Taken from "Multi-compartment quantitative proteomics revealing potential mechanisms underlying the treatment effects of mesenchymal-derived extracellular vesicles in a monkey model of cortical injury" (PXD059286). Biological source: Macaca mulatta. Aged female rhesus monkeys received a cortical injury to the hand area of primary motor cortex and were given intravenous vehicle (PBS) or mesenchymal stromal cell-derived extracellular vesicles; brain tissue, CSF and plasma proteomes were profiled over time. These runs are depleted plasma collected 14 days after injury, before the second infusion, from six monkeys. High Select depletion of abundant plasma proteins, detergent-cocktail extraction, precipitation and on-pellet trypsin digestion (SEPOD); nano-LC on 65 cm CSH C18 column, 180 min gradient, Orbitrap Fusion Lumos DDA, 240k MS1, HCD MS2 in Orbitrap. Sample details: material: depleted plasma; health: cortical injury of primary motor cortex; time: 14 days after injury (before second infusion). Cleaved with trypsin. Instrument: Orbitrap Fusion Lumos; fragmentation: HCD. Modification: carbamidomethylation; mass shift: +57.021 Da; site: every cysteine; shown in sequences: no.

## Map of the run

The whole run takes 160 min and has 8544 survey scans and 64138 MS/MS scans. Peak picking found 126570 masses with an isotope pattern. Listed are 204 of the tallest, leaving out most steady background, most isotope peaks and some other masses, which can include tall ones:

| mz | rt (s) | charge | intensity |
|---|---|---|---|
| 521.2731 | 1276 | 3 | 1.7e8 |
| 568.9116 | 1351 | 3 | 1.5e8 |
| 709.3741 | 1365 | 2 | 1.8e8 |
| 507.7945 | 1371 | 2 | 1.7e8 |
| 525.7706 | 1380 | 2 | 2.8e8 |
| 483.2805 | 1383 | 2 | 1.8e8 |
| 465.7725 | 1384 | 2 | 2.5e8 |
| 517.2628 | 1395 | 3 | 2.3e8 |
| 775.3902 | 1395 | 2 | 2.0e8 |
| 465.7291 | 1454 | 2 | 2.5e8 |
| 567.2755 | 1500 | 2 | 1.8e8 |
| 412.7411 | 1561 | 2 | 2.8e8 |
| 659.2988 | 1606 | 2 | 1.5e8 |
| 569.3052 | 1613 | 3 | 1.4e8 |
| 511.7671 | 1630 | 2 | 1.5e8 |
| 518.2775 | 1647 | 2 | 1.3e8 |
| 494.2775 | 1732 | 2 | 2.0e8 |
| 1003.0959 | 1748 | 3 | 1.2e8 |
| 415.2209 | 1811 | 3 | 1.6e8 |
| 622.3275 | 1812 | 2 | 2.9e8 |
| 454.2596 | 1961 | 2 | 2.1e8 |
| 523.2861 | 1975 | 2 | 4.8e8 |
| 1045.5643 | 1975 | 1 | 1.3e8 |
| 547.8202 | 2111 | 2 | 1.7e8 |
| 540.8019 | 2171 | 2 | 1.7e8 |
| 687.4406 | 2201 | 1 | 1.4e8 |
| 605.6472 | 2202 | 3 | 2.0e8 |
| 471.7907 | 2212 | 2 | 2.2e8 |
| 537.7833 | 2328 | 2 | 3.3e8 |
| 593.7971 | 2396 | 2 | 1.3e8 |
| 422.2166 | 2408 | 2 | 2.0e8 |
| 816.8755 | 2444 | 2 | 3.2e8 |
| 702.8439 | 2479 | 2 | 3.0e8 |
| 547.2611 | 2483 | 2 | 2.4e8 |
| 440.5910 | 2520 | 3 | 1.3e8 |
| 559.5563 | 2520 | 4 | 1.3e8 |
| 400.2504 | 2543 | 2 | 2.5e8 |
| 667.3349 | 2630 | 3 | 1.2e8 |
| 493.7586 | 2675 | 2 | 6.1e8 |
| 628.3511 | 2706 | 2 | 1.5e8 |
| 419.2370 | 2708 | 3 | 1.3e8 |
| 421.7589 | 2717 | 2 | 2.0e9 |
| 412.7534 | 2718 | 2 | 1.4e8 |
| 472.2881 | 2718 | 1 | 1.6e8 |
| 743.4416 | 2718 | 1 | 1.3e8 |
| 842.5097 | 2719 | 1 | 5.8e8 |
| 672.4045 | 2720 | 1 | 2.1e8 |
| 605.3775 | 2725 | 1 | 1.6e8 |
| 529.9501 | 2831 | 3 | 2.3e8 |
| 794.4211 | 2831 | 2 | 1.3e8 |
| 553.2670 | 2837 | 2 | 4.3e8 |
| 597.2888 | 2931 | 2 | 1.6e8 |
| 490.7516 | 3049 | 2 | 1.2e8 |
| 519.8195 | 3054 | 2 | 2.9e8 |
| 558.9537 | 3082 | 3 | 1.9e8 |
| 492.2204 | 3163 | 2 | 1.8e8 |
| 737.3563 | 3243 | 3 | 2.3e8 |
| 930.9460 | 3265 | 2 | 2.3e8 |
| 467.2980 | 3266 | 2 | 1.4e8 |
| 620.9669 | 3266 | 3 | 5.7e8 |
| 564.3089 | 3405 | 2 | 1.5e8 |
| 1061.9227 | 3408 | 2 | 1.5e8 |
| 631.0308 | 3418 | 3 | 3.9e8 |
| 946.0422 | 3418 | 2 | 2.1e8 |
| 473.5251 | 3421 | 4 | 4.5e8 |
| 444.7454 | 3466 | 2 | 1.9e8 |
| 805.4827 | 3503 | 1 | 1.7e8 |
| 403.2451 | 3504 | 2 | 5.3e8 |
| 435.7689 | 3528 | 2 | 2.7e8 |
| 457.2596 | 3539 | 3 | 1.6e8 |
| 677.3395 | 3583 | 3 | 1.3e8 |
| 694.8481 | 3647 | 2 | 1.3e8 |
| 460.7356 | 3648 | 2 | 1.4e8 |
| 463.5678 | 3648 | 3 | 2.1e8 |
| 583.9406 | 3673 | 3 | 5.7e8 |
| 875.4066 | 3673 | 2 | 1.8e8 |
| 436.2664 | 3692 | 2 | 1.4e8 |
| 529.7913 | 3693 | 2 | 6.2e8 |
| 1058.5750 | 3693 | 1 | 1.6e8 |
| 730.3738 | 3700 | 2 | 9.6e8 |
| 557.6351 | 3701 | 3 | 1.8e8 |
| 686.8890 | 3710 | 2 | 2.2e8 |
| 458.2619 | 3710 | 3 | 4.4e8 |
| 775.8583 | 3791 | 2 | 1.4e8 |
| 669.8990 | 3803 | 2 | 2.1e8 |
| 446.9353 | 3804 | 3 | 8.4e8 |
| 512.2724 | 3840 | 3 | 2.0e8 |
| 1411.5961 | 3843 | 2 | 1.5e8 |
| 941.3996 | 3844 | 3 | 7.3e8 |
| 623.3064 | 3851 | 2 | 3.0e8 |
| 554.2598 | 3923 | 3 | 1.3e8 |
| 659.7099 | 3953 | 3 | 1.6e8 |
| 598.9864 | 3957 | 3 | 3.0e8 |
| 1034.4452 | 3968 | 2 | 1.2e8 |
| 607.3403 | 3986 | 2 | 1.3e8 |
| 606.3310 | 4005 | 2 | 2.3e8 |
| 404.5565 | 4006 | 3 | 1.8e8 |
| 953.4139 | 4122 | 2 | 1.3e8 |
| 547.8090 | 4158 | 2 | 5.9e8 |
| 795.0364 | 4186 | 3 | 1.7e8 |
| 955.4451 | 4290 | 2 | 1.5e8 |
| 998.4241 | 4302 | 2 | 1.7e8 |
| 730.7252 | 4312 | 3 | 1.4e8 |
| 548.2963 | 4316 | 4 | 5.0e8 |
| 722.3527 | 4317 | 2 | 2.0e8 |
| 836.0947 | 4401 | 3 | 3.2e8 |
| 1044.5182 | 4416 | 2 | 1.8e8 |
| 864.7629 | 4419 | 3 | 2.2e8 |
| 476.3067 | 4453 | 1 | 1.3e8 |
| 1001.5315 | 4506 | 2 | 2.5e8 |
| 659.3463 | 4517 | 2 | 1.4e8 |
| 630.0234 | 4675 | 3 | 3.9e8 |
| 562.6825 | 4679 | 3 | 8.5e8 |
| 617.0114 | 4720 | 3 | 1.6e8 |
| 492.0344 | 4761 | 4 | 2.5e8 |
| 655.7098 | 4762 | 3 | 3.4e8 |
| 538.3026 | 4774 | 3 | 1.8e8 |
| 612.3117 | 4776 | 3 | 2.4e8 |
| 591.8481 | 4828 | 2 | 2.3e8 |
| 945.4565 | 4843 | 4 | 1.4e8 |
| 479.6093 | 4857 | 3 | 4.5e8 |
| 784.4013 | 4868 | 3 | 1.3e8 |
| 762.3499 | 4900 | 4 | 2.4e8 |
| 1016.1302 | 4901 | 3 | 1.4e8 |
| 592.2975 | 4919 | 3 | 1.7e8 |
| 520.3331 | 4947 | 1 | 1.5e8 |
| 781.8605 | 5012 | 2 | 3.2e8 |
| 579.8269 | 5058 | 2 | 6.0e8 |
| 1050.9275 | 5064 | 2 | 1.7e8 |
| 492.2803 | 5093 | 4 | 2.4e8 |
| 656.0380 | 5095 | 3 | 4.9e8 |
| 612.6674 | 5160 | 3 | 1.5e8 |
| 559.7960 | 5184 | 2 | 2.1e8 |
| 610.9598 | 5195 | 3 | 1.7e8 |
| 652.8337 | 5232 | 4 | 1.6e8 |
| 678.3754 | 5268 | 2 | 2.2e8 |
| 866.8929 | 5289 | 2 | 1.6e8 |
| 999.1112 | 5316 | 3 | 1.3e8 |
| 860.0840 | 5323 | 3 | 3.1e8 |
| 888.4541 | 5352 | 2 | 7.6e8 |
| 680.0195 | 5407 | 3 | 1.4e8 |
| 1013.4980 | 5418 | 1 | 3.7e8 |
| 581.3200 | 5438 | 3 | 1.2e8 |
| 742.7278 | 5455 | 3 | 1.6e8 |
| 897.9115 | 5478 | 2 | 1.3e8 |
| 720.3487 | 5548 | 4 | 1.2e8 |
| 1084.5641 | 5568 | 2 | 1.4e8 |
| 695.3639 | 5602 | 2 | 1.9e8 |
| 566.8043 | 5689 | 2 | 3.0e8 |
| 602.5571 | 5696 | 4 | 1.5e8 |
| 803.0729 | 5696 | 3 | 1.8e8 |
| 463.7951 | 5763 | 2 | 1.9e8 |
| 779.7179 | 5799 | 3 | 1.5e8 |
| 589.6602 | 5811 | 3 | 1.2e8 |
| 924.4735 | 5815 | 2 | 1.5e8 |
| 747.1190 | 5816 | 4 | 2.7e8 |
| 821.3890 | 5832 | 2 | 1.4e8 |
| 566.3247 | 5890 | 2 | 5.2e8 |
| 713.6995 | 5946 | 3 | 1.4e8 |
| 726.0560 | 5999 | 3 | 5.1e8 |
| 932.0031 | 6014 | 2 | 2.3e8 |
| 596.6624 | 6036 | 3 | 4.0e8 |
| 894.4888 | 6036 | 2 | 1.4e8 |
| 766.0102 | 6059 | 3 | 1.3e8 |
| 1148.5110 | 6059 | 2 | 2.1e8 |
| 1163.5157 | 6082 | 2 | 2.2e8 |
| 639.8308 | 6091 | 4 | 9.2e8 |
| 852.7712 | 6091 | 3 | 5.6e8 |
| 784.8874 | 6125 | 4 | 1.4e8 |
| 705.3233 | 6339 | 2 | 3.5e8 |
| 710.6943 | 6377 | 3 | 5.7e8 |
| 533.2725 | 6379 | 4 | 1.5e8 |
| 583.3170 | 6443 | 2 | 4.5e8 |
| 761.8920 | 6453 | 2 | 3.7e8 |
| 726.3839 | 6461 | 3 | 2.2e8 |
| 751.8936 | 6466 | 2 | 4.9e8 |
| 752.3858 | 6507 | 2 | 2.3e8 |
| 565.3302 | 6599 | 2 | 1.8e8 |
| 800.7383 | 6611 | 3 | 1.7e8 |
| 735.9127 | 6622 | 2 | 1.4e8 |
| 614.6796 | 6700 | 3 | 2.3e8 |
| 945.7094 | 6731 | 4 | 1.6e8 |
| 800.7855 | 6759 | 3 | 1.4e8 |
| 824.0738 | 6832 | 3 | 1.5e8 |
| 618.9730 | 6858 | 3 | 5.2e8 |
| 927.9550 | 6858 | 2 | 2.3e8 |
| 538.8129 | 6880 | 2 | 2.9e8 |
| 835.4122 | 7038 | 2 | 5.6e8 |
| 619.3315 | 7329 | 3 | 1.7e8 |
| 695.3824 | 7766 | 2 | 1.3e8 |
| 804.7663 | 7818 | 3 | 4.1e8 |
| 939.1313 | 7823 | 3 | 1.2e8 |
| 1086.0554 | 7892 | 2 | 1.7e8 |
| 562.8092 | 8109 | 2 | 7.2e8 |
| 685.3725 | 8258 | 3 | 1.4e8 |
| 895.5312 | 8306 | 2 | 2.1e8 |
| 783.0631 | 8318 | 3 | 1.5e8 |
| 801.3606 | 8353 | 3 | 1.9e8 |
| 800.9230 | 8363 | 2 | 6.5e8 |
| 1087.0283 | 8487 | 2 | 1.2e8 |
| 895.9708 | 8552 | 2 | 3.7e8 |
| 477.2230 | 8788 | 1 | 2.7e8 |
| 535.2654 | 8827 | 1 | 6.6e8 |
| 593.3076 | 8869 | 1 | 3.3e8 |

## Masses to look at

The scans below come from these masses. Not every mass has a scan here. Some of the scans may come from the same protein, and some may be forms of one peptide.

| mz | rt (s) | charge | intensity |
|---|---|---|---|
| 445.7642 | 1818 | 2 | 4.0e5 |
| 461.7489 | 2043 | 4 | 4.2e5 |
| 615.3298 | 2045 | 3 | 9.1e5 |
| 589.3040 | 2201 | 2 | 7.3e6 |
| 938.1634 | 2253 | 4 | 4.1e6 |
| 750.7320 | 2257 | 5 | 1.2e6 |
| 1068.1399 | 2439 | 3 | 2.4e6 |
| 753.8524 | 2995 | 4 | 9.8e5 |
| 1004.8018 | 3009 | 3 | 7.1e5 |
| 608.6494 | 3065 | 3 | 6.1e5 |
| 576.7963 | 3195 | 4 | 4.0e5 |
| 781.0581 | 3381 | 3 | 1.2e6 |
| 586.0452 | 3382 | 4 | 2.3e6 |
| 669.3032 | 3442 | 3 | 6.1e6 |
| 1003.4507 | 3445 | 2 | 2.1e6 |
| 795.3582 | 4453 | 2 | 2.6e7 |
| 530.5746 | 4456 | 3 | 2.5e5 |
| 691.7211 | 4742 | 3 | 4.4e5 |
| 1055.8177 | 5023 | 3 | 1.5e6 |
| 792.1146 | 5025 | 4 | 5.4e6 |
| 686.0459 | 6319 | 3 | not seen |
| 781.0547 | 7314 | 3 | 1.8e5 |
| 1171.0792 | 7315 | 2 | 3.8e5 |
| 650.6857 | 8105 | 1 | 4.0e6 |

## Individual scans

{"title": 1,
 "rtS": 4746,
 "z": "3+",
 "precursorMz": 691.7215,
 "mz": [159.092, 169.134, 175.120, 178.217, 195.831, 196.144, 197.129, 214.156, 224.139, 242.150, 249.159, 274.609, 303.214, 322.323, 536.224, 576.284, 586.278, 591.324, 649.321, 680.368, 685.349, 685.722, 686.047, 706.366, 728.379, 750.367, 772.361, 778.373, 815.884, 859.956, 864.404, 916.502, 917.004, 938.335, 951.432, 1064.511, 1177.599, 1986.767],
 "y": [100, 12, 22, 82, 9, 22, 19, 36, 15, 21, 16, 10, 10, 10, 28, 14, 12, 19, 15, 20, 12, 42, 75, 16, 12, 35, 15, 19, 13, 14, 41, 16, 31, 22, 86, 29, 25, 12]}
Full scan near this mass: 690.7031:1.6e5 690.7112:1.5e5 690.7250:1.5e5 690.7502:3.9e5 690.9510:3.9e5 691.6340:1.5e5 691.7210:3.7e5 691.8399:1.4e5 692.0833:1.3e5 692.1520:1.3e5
Putative peptide: QLLDAKVKLISNTLCNSR (prob. 99%)
Source protein: Factor VII-activating protease (HABP2, F7DAC5)
What each peak is: y1 175.120, y4 536.224, y5 649.321, y6 750.367, y7 864.404, y8 951.432, y9 1064.511, y10 1177.599, y15^2+ 859.956, y16^2+ 916.502, b2 242.150, b2-H2O 224.139, a2 214.156, prec-H2O^3+ 685.722, prec-NH3^3+ 686.047, y16^2+ M+1 917.004

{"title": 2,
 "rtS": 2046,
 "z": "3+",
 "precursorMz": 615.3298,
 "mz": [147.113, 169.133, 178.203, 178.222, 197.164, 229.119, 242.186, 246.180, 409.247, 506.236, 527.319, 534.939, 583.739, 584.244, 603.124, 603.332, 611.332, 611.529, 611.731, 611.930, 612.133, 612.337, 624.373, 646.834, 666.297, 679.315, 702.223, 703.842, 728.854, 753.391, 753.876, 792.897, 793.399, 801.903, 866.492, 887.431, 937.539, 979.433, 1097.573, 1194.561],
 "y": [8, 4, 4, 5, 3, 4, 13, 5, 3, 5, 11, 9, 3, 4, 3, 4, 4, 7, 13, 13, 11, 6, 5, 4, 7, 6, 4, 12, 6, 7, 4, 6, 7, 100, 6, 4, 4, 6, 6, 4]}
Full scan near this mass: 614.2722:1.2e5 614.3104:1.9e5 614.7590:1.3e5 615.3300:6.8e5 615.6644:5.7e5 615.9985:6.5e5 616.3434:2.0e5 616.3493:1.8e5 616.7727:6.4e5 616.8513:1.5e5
Putative peptide: LKPVDGHCALESKYVK (prob. 99%)
Source protein: Factor VII-activating protease (HABP2, F7DAC5)
What each peak is: y1 147.113, y2 246.180, y3 409.247, y5 624.373, y7 866.492, y8 937.539, y9 1097.573, y12^2+ 703.842, y14^2+ 801.903, y14^3+ 534.939, b2 242.186, y14-H2O^2+ 792.897, y14-NH3^2+ 793.399, internal-PVDGH 506.236

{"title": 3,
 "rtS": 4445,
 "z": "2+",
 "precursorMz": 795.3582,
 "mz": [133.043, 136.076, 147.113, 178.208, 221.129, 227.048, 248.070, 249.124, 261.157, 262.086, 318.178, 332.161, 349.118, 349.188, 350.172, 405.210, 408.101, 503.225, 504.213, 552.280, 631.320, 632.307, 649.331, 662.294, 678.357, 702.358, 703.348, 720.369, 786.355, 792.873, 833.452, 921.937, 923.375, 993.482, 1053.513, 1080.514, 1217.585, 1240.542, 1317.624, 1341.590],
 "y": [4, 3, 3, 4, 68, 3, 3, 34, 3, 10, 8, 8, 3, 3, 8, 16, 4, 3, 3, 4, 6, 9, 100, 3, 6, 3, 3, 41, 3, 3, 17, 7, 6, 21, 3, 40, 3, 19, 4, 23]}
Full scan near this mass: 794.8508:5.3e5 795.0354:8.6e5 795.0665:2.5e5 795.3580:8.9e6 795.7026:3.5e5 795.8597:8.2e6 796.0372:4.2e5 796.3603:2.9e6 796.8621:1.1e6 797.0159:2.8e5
Putative peptide: TFTCSCLAPFSGNK (prob. 99%)
Source protein: Factor VII-activating protease (HABP2, F7DAC5)
What each peak is: y1 147.113, y2 261.157, y3 318.178, y4 405.210, y5 552.280, y6 649.331, y7 720.369, y8 833.452, y9 993.482, y10 1080.514, y11 1240.542, y12 1341.590, b2 249.124, b3 350.172, y6-H2O 631.320, y6-NH3 632.307, y7-H2O 702.358, y7-NH3 703.348, y12-H2O^2+ 662.294, b3-H2O 332.161, b8-H2O 923.375, a2 221.129, prec-H2O^2+ 786.355, internal-CS 248.070, internal-TC 262.086, internal-TCS 349.118, internal-CSC 408.101, internal-PFSGN 503.225, C(cam) immonium 133.043

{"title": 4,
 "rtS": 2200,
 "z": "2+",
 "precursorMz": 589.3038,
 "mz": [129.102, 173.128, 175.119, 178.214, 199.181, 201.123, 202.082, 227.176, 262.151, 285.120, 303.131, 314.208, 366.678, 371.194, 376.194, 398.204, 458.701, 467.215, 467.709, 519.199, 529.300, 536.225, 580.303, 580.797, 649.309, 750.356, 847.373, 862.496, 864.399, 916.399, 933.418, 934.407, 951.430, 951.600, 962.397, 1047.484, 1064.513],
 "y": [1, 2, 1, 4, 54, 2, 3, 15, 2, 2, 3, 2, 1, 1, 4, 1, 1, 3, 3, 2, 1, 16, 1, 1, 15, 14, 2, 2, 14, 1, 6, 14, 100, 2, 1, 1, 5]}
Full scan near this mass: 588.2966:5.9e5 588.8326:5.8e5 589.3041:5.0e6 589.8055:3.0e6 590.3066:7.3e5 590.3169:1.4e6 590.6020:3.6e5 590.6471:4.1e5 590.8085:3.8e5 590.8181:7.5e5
Compared with scan 1, this peptide measures about 895.55 Da lighter. Recurring here: that scan's y1, y4, y5, y6, y7, y8 and y9.
Putative peptide: LISNTLCNSR (prob. 99%)
Source protein: Factor VII-activating protease (HABP2, F7DAC5)
What each peak is: y1 175.119, y2 262.151, y3 376.194, y4 536.225, y5 649.309, y6 750.356, y7 864.399, y8 951.430, y9 1064.513, b2 227.176, b3 314.208, b5 529.300, y4-NH3 519.199, y6-H2O^2+ 366.678, y7-NH3 847.373, y8-H2O 933.418, y8-NH3 934.407, y8-H2O^2+ 467.215, y8-NH3^2+ 467.709, y9-NH3 1047.484, a2 199.181, prec-H2O^2+ 580.303, internal-IS-CO 173.128, internal-IS 201.123, internal-SN 202.082, internal-SNT-H2O 285.120, internal-SNT 303.131

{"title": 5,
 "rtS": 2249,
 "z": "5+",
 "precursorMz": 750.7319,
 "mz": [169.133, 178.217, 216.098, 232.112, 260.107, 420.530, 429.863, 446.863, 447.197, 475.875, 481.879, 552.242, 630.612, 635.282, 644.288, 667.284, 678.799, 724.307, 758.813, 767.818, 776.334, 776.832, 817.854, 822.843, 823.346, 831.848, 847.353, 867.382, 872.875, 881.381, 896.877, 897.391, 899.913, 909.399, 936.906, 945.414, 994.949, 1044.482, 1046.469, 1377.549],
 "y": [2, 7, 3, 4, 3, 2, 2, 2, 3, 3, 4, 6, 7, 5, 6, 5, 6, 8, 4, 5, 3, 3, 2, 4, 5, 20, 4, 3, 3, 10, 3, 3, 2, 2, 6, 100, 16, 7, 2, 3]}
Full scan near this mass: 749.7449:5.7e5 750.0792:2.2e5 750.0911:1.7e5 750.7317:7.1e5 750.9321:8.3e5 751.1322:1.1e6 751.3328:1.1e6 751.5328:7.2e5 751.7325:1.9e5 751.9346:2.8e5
Putative peptide: CVCKHPYTGPSCSQVVPVCRPNPCQNSGTCSR (prob. 90%)
Source protein: Factor VII-activating protease (HABP2, F7DAC5)
What each peak is: y6 667.284, y14^2+ 847.353, y16^3+ 630.612, y17^2+ 994.949, y18^2+ 1044.482, b2 260.107, b7 945.414, b8 1046.469, b9^2+ 552.242, b11^2+ 644.288, b11^3+ 429.863, b12^2+ 724.307, b13^2+ 767.818, b14^2+ 831.848, b15^2+ 881.381, y16-NH3^2+ 936.906, b11-H2O^2+ 635.282, b13-H2O^2+ 758.813, b14-H2O^2+ 822.843, b15-NH3^2+ 872.875, a2 232.112, internal-SQ 216.098, b14-H2O^2+ M+1 823.346

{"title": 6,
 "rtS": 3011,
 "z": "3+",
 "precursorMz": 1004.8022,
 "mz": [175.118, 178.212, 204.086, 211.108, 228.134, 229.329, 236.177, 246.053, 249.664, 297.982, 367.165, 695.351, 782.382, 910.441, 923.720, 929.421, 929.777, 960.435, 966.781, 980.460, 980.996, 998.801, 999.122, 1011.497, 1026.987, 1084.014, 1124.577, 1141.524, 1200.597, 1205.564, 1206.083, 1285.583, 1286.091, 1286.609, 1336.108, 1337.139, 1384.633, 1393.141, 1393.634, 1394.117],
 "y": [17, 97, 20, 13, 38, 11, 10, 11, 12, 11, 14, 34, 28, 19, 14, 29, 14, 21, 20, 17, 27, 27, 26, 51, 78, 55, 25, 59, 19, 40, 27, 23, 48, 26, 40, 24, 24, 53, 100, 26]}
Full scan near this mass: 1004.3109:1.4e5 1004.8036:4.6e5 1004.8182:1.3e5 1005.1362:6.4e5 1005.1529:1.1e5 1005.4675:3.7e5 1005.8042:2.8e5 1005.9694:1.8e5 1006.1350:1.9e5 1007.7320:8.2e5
Putative peptide: VQNTCKDNPCGRGQCLITQSPPYYR (prob. 99%)
Source protein: Factor VII-activating protease (HABP2, F7DAC5)
What each peak is: y1 175.118, y5 695.351, y6 782.382, y7 910.441, y8 1011.497, y9 1124.577, y17^2+ 1026.987, y18^2+ 1084.014, y19^2+ 1141.524, y20^2+ 1205.564, y21^2+ 1285.583, y22^2+ 1336.108, y23^2+ 1393.141, b2 228.134, b8 960.435, y23-NH3^2+ 1384.633, b2-NH3 211.108, prec-H2O^3+ 998.801, prec-NH3^3+ 999.122, y21^2+ M+1 1286.091, y23^2+ M+1 1393.634

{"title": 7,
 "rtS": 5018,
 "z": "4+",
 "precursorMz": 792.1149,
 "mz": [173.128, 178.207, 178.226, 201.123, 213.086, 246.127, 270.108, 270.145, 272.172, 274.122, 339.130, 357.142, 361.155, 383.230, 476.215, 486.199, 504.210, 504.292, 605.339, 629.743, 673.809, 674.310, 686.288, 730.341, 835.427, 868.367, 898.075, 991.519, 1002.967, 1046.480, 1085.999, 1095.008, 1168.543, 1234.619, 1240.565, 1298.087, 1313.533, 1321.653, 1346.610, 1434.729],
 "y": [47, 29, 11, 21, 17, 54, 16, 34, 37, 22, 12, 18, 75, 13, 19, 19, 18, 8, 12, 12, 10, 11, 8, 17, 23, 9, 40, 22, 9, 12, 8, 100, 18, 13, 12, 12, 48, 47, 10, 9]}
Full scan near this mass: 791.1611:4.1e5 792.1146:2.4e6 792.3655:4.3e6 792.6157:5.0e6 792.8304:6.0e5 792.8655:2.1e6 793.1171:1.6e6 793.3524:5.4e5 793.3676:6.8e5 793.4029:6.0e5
Putative peptide: TVCLPDGSFPSGSECHISGWGVTETGKGSR (prob. 99%)
Source protein: Factor VII-activating protease (HABP2, F7DAC5)
What each peak is: y5 504.292, y6 605.339, y8 835.427, y10 991.519, y12 1234.619, y13 1321.653, y14 1434.729, y19^2+ 1002.967, y20^2+ 1046.480, y21^2+ 1095.008, y21^3+ 730.341, y22^2+ 1168.543, y24^2+ 1240.565, y25^2+ 1298.087, y26^2+ 1346.610, y26^3+ 898.075, b2 201.123, b3 361.155, y21-H2O^2+ 1085.999, a2 173.128, internal-PD 213.086, internal-CL-CO 246.127, internal-PDG 270.108, internal-CL 274.122, internal-PDGS 357.142, internal-CLPD 486.199, internal-PDGSF 504.210

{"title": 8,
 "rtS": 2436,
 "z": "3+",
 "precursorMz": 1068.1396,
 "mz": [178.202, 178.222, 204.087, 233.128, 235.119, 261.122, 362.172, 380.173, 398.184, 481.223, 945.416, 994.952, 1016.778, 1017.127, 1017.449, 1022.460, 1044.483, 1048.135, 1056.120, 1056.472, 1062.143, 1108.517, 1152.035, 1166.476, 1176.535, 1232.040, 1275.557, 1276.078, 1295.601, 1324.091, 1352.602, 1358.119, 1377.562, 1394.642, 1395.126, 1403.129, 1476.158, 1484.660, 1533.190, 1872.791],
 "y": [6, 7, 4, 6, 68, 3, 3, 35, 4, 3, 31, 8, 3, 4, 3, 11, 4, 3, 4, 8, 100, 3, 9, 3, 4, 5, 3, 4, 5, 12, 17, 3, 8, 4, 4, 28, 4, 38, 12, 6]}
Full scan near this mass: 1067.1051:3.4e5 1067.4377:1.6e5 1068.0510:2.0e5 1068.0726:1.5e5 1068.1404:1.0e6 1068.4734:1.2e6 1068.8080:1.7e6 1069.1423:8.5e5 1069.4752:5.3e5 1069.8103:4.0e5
Against scan 5, this peptide measures about 547.23 Da lighter. Shared peaks include that scan's y17^2+ and y18^2+. Moved by the same mass: that scan's b7 to 398.184 (b3 here).
Putative peptide: HPYTGPSCSQVVPVCRPNPCQNSGTCSR (prob. 99%)
Source protein: Factor VII-activating protease (HABP2, F7DAC5)
What each peak is: y10 1166.476, y12 1377.562, y16^2+ 945.416, y17^2+ 994.952, y18^2+ 1044.483, y19^2+ 1108.517, y20^2+ 1152.035, y21^2+ 1232.040, y22^2+ 1275.557, y23^2+ 1324.091, y24^2+ 1352.602, y25^2+ 1403.129, y26^2+ 1484.660, y27^2+ 1533.190, y27^3+ 1022.460, b2 235.119, b3 398.184, y16-NH3 1872.791, y26-NH3^2+ 1476.158, b3-H2O 380.173, b4-H2O 481.223, b12-H2O 1295.601, prec-H2O^3+ 1062.143, internal-PY-CO 233.128, internal-PY 261.122, internal-PYT 362.172

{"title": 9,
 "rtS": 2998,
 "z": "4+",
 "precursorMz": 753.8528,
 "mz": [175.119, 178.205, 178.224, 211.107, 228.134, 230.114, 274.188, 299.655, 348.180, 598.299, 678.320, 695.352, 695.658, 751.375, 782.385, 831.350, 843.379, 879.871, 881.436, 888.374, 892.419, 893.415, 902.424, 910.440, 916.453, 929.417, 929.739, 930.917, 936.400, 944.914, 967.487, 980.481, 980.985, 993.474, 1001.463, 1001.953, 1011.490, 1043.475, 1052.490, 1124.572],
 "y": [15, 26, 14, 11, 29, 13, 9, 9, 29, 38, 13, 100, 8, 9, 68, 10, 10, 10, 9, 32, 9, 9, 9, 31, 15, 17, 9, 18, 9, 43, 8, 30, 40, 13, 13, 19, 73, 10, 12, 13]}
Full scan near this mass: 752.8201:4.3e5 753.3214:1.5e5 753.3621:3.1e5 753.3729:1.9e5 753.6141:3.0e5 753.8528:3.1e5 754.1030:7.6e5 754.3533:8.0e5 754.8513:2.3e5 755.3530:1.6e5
Same neutral mass as scan 6, at another charge and at about the same time. Recurring here: that scan's b2, y1, y5, y6, y7, y8 and y9.
Putative peptide: VQNTCKDNPCGRGQCLITQSPPYYR (prob. 90%)
Source protein: Factor VII-activating protease (HABP2, F7DAC5)
What each peak is: y1 175.119, y4 598.299, y4^2+ 299.655, y5 695.352, y5^2+ 348.180, y6 782.385, y7 910.440, y8 1011.490, y9 1124.572, b2 228.134, b15^2+ 888.374, b16^2+ 944.914, b17^2+ 1001.463, y5-NH3 678.320, y7-NH3 893.415, y8-H2O 993.474, b2-NH3 211.107, b16-NH3^2+ 936.400, b18-NH3^2+ 1043.475, internal-TQ 230.114

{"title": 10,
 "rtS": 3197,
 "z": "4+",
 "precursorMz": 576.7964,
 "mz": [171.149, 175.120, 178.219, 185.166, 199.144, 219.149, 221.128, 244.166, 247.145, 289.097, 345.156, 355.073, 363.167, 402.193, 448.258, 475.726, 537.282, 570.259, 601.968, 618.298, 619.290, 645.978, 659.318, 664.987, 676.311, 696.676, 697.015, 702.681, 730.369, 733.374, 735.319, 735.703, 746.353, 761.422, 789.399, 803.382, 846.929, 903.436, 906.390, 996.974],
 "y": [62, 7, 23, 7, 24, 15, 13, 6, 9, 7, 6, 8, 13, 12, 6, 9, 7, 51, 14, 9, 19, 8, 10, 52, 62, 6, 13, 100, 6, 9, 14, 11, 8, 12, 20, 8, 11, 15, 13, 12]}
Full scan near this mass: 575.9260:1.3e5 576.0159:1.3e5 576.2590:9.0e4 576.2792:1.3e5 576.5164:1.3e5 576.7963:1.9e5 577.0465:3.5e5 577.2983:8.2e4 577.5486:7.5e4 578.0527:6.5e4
Putative peptide: VVLGDQDLKKEEFHEQSFR (prob. 99%)
Source protein: Factor VII-activating protease (HABP2, F7DAC5)
What each peak is: y1 175.120, y4 537.282, y6 803.382, y6^2+ 402.193, y7^2+ 475.726, y12^2+ 789.399, y13^2+ 846.929, y15^3+ 645.978, y16^2+ 996.974, y16^3+ 664.987, y17^3+ 702.681, y18^3+ 735.703, b2 199.144, a2 171.149
Further peaks fit a co-eluting peptide: FTNIGPDTMR/2 at m/z 576.28, with b3 363.167, y5 619.290, y6 676.311, y8 903.436

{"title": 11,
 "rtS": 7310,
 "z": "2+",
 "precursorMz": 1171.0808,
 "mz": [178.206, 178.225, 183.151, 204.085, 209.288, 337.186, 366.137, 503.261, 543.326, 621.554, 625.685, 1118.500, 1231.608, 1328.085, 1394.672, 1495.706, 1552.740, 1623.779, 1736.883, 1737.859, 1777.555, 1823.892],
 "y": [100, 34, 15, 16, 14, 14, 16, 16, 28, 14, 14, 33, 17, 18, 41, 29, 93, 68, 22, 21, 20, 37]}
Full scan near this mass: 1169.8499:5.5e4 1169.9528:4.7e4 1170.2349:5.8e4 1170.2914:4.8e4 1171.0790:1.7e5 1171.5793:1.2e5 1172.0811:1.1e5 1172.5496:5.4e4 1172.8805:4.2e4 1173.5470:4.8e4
Putative peptide: GPISYSLAGTYICEATNPIGTR (prob. 90%)
Source protein: Nectin-1 (NECTIN1, G7NCL1)
What each peak is: y5 543.326, y11 1231.608, y12 1394.672, y13 1495.706, y14 1552.740, y15 1623.779, y17 1823.892, b4-H2O 337.186

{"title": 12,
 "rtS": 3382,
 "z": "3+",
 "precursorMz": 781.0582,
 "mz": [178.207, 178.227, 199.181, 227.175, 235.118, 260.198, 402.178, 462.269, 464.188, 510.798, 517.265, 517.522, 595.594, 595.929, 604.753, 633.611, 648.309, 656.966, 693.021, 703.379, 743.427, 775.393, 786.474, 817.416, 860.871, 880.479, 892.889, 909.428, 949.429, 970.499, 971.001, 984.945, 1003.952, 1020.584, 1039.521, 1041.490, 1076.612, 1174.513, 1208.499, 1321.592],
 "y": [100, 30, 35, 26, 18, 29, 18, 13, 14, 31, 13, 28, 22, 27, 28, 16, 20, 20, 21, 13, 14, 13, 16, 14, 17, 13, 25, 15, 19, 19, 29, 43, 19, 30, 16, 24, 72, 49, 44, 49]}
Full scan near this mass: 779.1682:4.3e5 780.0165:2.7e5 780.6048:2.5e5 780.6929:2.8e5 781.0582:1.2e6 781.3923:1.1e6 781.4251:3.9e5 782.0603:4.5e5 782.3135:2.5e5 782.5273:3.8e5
Putative peptide: YTHYNERDEIPHNDIALLK (prob. 99%)
Source protein: Factor VII-activating protease (HABP2, F7DAC5)
What each peak is: y2 260.198, y7 786.474, y8^2+ 462.269, y9 1020.584, y9^2+ 510.798, y16^2+ 970.499, y17^3+ 693.021, b3 402.178, b9 1208.499, b9^2+ 604.753, b10 1321.592, b14^2+ 892.889, b15^2+ 949.429, b16^2+ 984.945, b17^2+ 1041.490, internal-PHND 464.188, internal-PHNDIA 648.309, y16^2+ M+1 971.001

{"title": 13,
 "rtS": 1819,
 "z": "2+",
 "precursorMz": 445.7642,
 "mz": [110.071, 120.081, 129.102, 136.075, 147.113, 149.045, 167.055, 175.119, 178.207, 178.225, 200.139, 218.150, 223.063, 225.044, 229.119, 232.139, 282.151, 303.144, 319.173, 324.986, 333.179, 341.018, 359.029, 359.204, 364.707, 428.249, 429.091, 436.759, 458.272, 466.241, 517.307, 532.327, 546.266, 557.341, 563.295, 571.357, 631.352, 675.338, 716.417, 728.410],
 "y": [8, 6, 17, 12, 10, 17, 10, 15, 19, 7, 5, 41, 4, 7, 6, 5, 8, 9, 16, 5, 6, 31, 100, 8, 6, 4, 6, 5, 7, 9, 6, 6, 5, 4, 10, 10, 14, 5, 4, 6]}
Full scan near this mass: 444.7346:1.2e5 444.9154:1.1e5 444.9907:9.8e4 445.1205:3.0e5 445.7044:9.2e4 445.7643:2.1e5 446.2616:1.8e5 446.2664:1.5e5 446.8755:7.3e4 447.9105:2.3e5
Putative peptide: YRLVPSR (prob. 60%); else other (prob. 40%)
Source protein: Nectin-1 (NECTIN1, G7NCL1), if the peptide is right
What each peak is: y1 175.119, y3 359.204, y4 458.272, y5 571.357, b4 532.327, b6 716.417, b2-NH3 303.144, prec-H2O^2+ 436.759, Y immonium 136.075

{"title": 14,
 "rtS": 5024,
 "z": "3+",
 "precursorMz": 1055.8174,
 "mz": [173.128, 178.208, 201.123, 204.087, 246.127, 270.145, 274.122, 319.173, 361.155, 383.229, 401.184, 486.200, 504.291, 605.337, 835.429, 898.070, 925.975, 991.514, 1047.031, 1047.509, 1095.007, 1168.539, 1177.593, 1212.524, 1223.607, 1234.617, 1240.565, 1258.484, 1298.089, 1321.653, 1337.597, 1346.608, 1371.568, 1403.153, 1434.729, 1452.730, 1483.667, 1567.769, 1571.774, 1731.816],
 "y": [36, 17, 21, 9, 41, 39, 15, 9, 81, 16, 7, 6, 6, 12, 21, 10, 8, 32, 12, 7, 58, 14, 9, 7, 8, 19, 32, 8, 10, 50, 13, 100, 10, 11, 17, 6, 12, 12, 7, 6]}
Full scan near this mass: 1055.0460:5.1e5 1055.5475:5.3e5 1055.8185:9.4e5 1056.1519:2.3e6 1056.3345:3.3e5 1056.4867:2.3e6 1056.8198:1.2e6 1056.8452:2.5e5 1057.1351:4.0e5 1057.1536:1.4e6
The same neutral mass as scan 7, at another charge and at about the same time. Shared peaks include scan 7's y12, y13, y14, y21^2+, y22^2+, y24^2+, y25^2+ and y26^2+.
Putative peptide: TVCLPDGSFPSGSECHISGWGVTETGKGSR (prob. 99%)
Source protein: Factor VII-activating protease (HABP2, F7DAC5)
What each peak is: y3 319.173, y5 504.291, y6 605.337, y8 835.429, y10 991.514, y11 1177.593, y12 1234.617, y13 1321.653, y14 1434.729, y15 1571.774, y16 1731.816, y21^2+ 1095.007, y22^2+ 1168.539, y24^2+ 1240.565, y25^2+ 1298.089, y26^2+ 1346.608, y27^2+ 1403.153, b2 201.123, b3 361.155, y26-H2O^2+ 1337.597, a2 173.128, internal-CL-CO 246.127, internal-CL 274.122, internal-CLPD 486.200

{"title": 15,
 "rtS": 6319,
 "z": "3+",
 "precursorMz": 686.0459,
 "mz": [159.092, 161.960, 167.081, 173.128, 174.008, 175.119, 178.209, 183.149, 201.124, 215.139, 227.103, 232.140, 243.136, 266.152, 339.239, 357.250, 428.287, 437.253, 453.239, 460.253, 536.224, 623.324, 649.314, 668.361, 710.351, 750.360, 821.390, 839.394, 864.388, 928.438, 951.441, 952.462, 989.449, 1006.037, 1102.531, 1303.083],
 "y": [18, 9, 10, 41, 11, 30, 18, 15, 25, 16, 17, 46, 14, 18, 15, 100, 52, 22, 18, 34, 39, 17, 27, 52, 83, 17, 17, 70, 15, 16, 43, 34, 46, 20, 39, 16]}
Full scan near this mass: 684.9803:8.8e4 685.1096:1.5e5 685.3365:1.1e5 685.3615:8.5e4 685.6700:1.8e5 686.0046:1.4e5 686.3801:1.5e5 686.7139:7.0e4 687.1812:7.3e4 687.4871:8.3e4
Relative to scan 1, the neutral mass is about 17.03 Da lighter. Shared peaks include scan 1's y1, y4, y5, y6, y7 and y8.
Putative peptide: [Gln->pyro-Glu]-QLLDAKVKLISNTLCNSR (prob. 90%)
Source protein: Factor VII-activating protease (HABP2, F7DAC5)
What each peak is: y1 175.119, y4 536.224, y5 649.314, y6 750.360, y7 864.388, y8 951.441, b4 453.239

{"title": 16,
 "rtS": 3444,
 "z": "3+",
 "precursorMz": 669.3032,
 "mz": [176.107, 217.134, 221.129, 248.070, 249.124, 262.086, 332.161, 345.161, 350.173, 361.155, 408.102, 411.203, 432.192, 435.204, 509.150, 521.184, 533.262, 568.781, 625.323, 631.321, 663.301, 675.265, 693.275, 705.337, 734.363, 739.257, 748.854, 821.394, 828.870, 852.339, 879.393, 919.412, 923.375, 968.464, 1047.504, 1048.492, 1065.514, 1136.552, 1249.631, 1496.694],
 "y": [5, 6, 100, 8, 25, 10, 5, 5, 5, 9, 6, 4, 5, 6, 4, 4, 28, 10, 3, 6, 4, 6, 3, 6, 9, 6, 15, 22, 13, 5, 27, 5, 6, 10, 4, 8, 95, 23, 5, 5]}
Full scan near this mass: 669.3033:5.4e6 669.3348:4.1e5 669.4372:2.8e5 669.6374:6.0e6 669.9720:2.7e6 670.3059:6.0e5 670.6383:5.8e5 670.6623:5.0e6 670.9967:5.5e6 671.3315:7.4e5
Relative to scan 3, this peptide measures about 416.19 Da heavier. Shared peaks include scan 3's b2 and b3. Moved by the same mass: that scan's y3 to 734.363 (y6 here), y4 to 821.394 (y7 here), y5 to 968.464 (y8 here), y6 to 1065.514 (y9 here), y7 to 1136.552 (y10 here).
Putative peptide: TFTCSCLAPFSGNKCQK (prob. 99%)
Source protein: Factor VII-activating protease (HABP2, F7DAC5)
What each peak is: y3 435.204, y6 734.363, y7 821.394, y7^2+ 411.203, y8 968.464, y9 1065.514, y9^2+ 533.262, y10 1136.552, y10^2+ 568.781, y11 1249.631, y11^2+ 625.323, y12^2+ 705.337, y13 1496.694, y13^2+ 748.854, y14^2+ 828.870, y15^2+ 879.393, b2 249.124, b3 350.173, y9-H2O 1047.504, y9-NH3 1048.492, b3-H2O 332.161, b6-H2O 739.257, b7-H2O 852.339, b8-H2O 923.375, a2 221.129, prec-H2O^3+ 663.301, internal-CS 248.070, internal-TC 262.086, internal-CLA 345.161, internal-SCL 361.155, internal-CSC 408.102, internal-SCLA 432.192, internal-TCSC 509.150, internal-CSCL 521.184, internal-PFSGNK 631.321

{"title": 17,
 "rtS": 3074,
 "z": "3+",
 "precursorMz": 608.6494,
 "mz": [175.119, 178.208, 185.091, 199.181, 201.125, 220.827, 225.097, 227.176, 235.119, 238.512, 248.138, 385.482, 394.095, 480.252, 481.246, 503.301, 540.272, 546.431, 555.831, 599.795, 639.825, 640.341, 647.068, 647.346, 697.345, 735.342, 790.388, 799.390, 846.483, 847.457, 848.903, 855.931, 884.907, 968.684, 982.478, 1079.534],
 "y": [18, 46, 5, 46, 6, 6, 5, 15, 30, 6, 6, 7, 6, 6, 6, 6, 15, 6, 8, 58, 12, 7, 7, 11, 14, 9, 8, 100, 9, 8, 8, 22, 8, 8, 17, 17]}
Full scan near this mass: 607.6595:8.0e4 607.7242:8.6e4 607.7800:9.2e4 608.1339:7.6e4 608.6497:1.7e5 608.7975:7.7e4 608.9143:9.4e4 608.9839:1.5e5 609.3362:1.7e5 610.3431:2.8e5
Putative peptide: LLGFDSCGKTEIAERK (prob. 90%)
Source protein: Factor VII-activating protease (HABP2, F7DAC5)
What each peak is: y4 503.301, y7 846.483, y11^2+ 639.825, y12^2+ 697.345, y14^2+ 799.390, y15^2+ 855.931, b2 227.176, b10 1079.534, b10^2+ 540.272, y14-H2O^2+ 790.388, a2 199.181

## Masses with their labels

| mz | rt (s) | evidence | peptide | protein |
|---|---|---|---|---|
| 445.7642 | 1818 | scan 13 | YRLVPSR (uncertain) | NECTIN1, if the peptide is right |
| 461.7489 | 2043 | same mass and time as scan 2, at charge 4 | LKPVDGHCALESKYVK | HABP2 |
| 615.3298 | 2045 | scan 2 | LKPVDGHCALESKYVK | HABP2 |
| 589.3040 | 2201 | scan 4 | LISNTLCNSR | HABP2 |
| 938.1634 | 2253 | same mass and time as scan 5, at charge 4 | CVCKHPYTGPSCSQVVPVCRPNPCQNSGTCSR | HABP2 |
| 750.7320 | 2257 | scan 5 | CVCKHPYTGPSCSQVVPVCRPNPCQNSGTCSR | HABP2 |
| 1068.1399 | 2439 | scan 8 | HPYTGPSCSQVVPVCRPNPCQNSGTCSR | HABP2 |
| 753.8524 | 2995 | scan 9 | VQNTCKDNPCGRGQCLITQSPPYYR | HABP2 |
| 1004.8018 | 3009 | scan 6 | VQNTCKDNPCGRGQCLITQSPPYYR | HABP2 |
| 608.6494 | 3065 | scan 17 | LLGFDSCGKTEIAERK | HABP2 |
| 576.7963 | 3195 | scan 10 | VVLGDQDLKKEEFHEQSFR | HABP2 |
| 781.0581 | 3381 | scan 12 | YTHYNERDEIPHNDIALLK | HABP2 |
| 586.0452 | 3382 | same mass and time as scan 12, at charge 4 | YTHYNERDEIPHNDIALLK | HABP2 |
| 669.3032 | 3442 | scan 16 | TFTCSCLAPFSGNKCQK | HABP2 |
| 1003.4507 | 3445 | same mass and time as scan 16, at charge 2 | TFTCSCLAPFSGNKCQK | HABP2 |
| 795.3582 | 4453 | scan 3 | TFTCSCLAPFSGNK | HABP2 |
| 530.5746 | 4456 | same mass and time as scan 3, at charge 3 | TFTCSCLAPFSGNK | HABP2 |
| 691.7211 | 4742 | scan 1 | QLLDAKVKLISNTLCNSR | HABP2 |
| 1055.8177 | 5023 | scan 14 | TVCLPDGSFPSGSECHISGWGVTETGKGSR | HABP2 |
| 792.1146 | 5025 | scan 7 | TVCLPDGSFPSGSECHISGWGVTETGKGSR | HABP2 |
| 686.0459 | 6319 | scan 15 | [Gln->pyro-Glu]-QLLDAKVKLISNTLCNSR | HABP2 |
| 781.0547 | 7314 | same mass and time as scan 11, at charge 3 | GPISYSLAGTYICEATNPIGTR | NECTIN1 |
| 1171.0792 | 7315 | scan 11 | GPISYSLAGTYICEATNPIGTR | NECTIN1 |
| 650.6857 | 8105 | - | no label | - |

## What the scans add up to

- Scans 1, 2, 3, 4, 5, 6, 7, 8, 9, 10, 12, 14, 15, 16 and 17: 12 peptides of Factor VII-activating protease (HABP2, F7DAC5). These scans cover residues 94-167, 295-310, 373-391 and 398-480 of its 560 residues.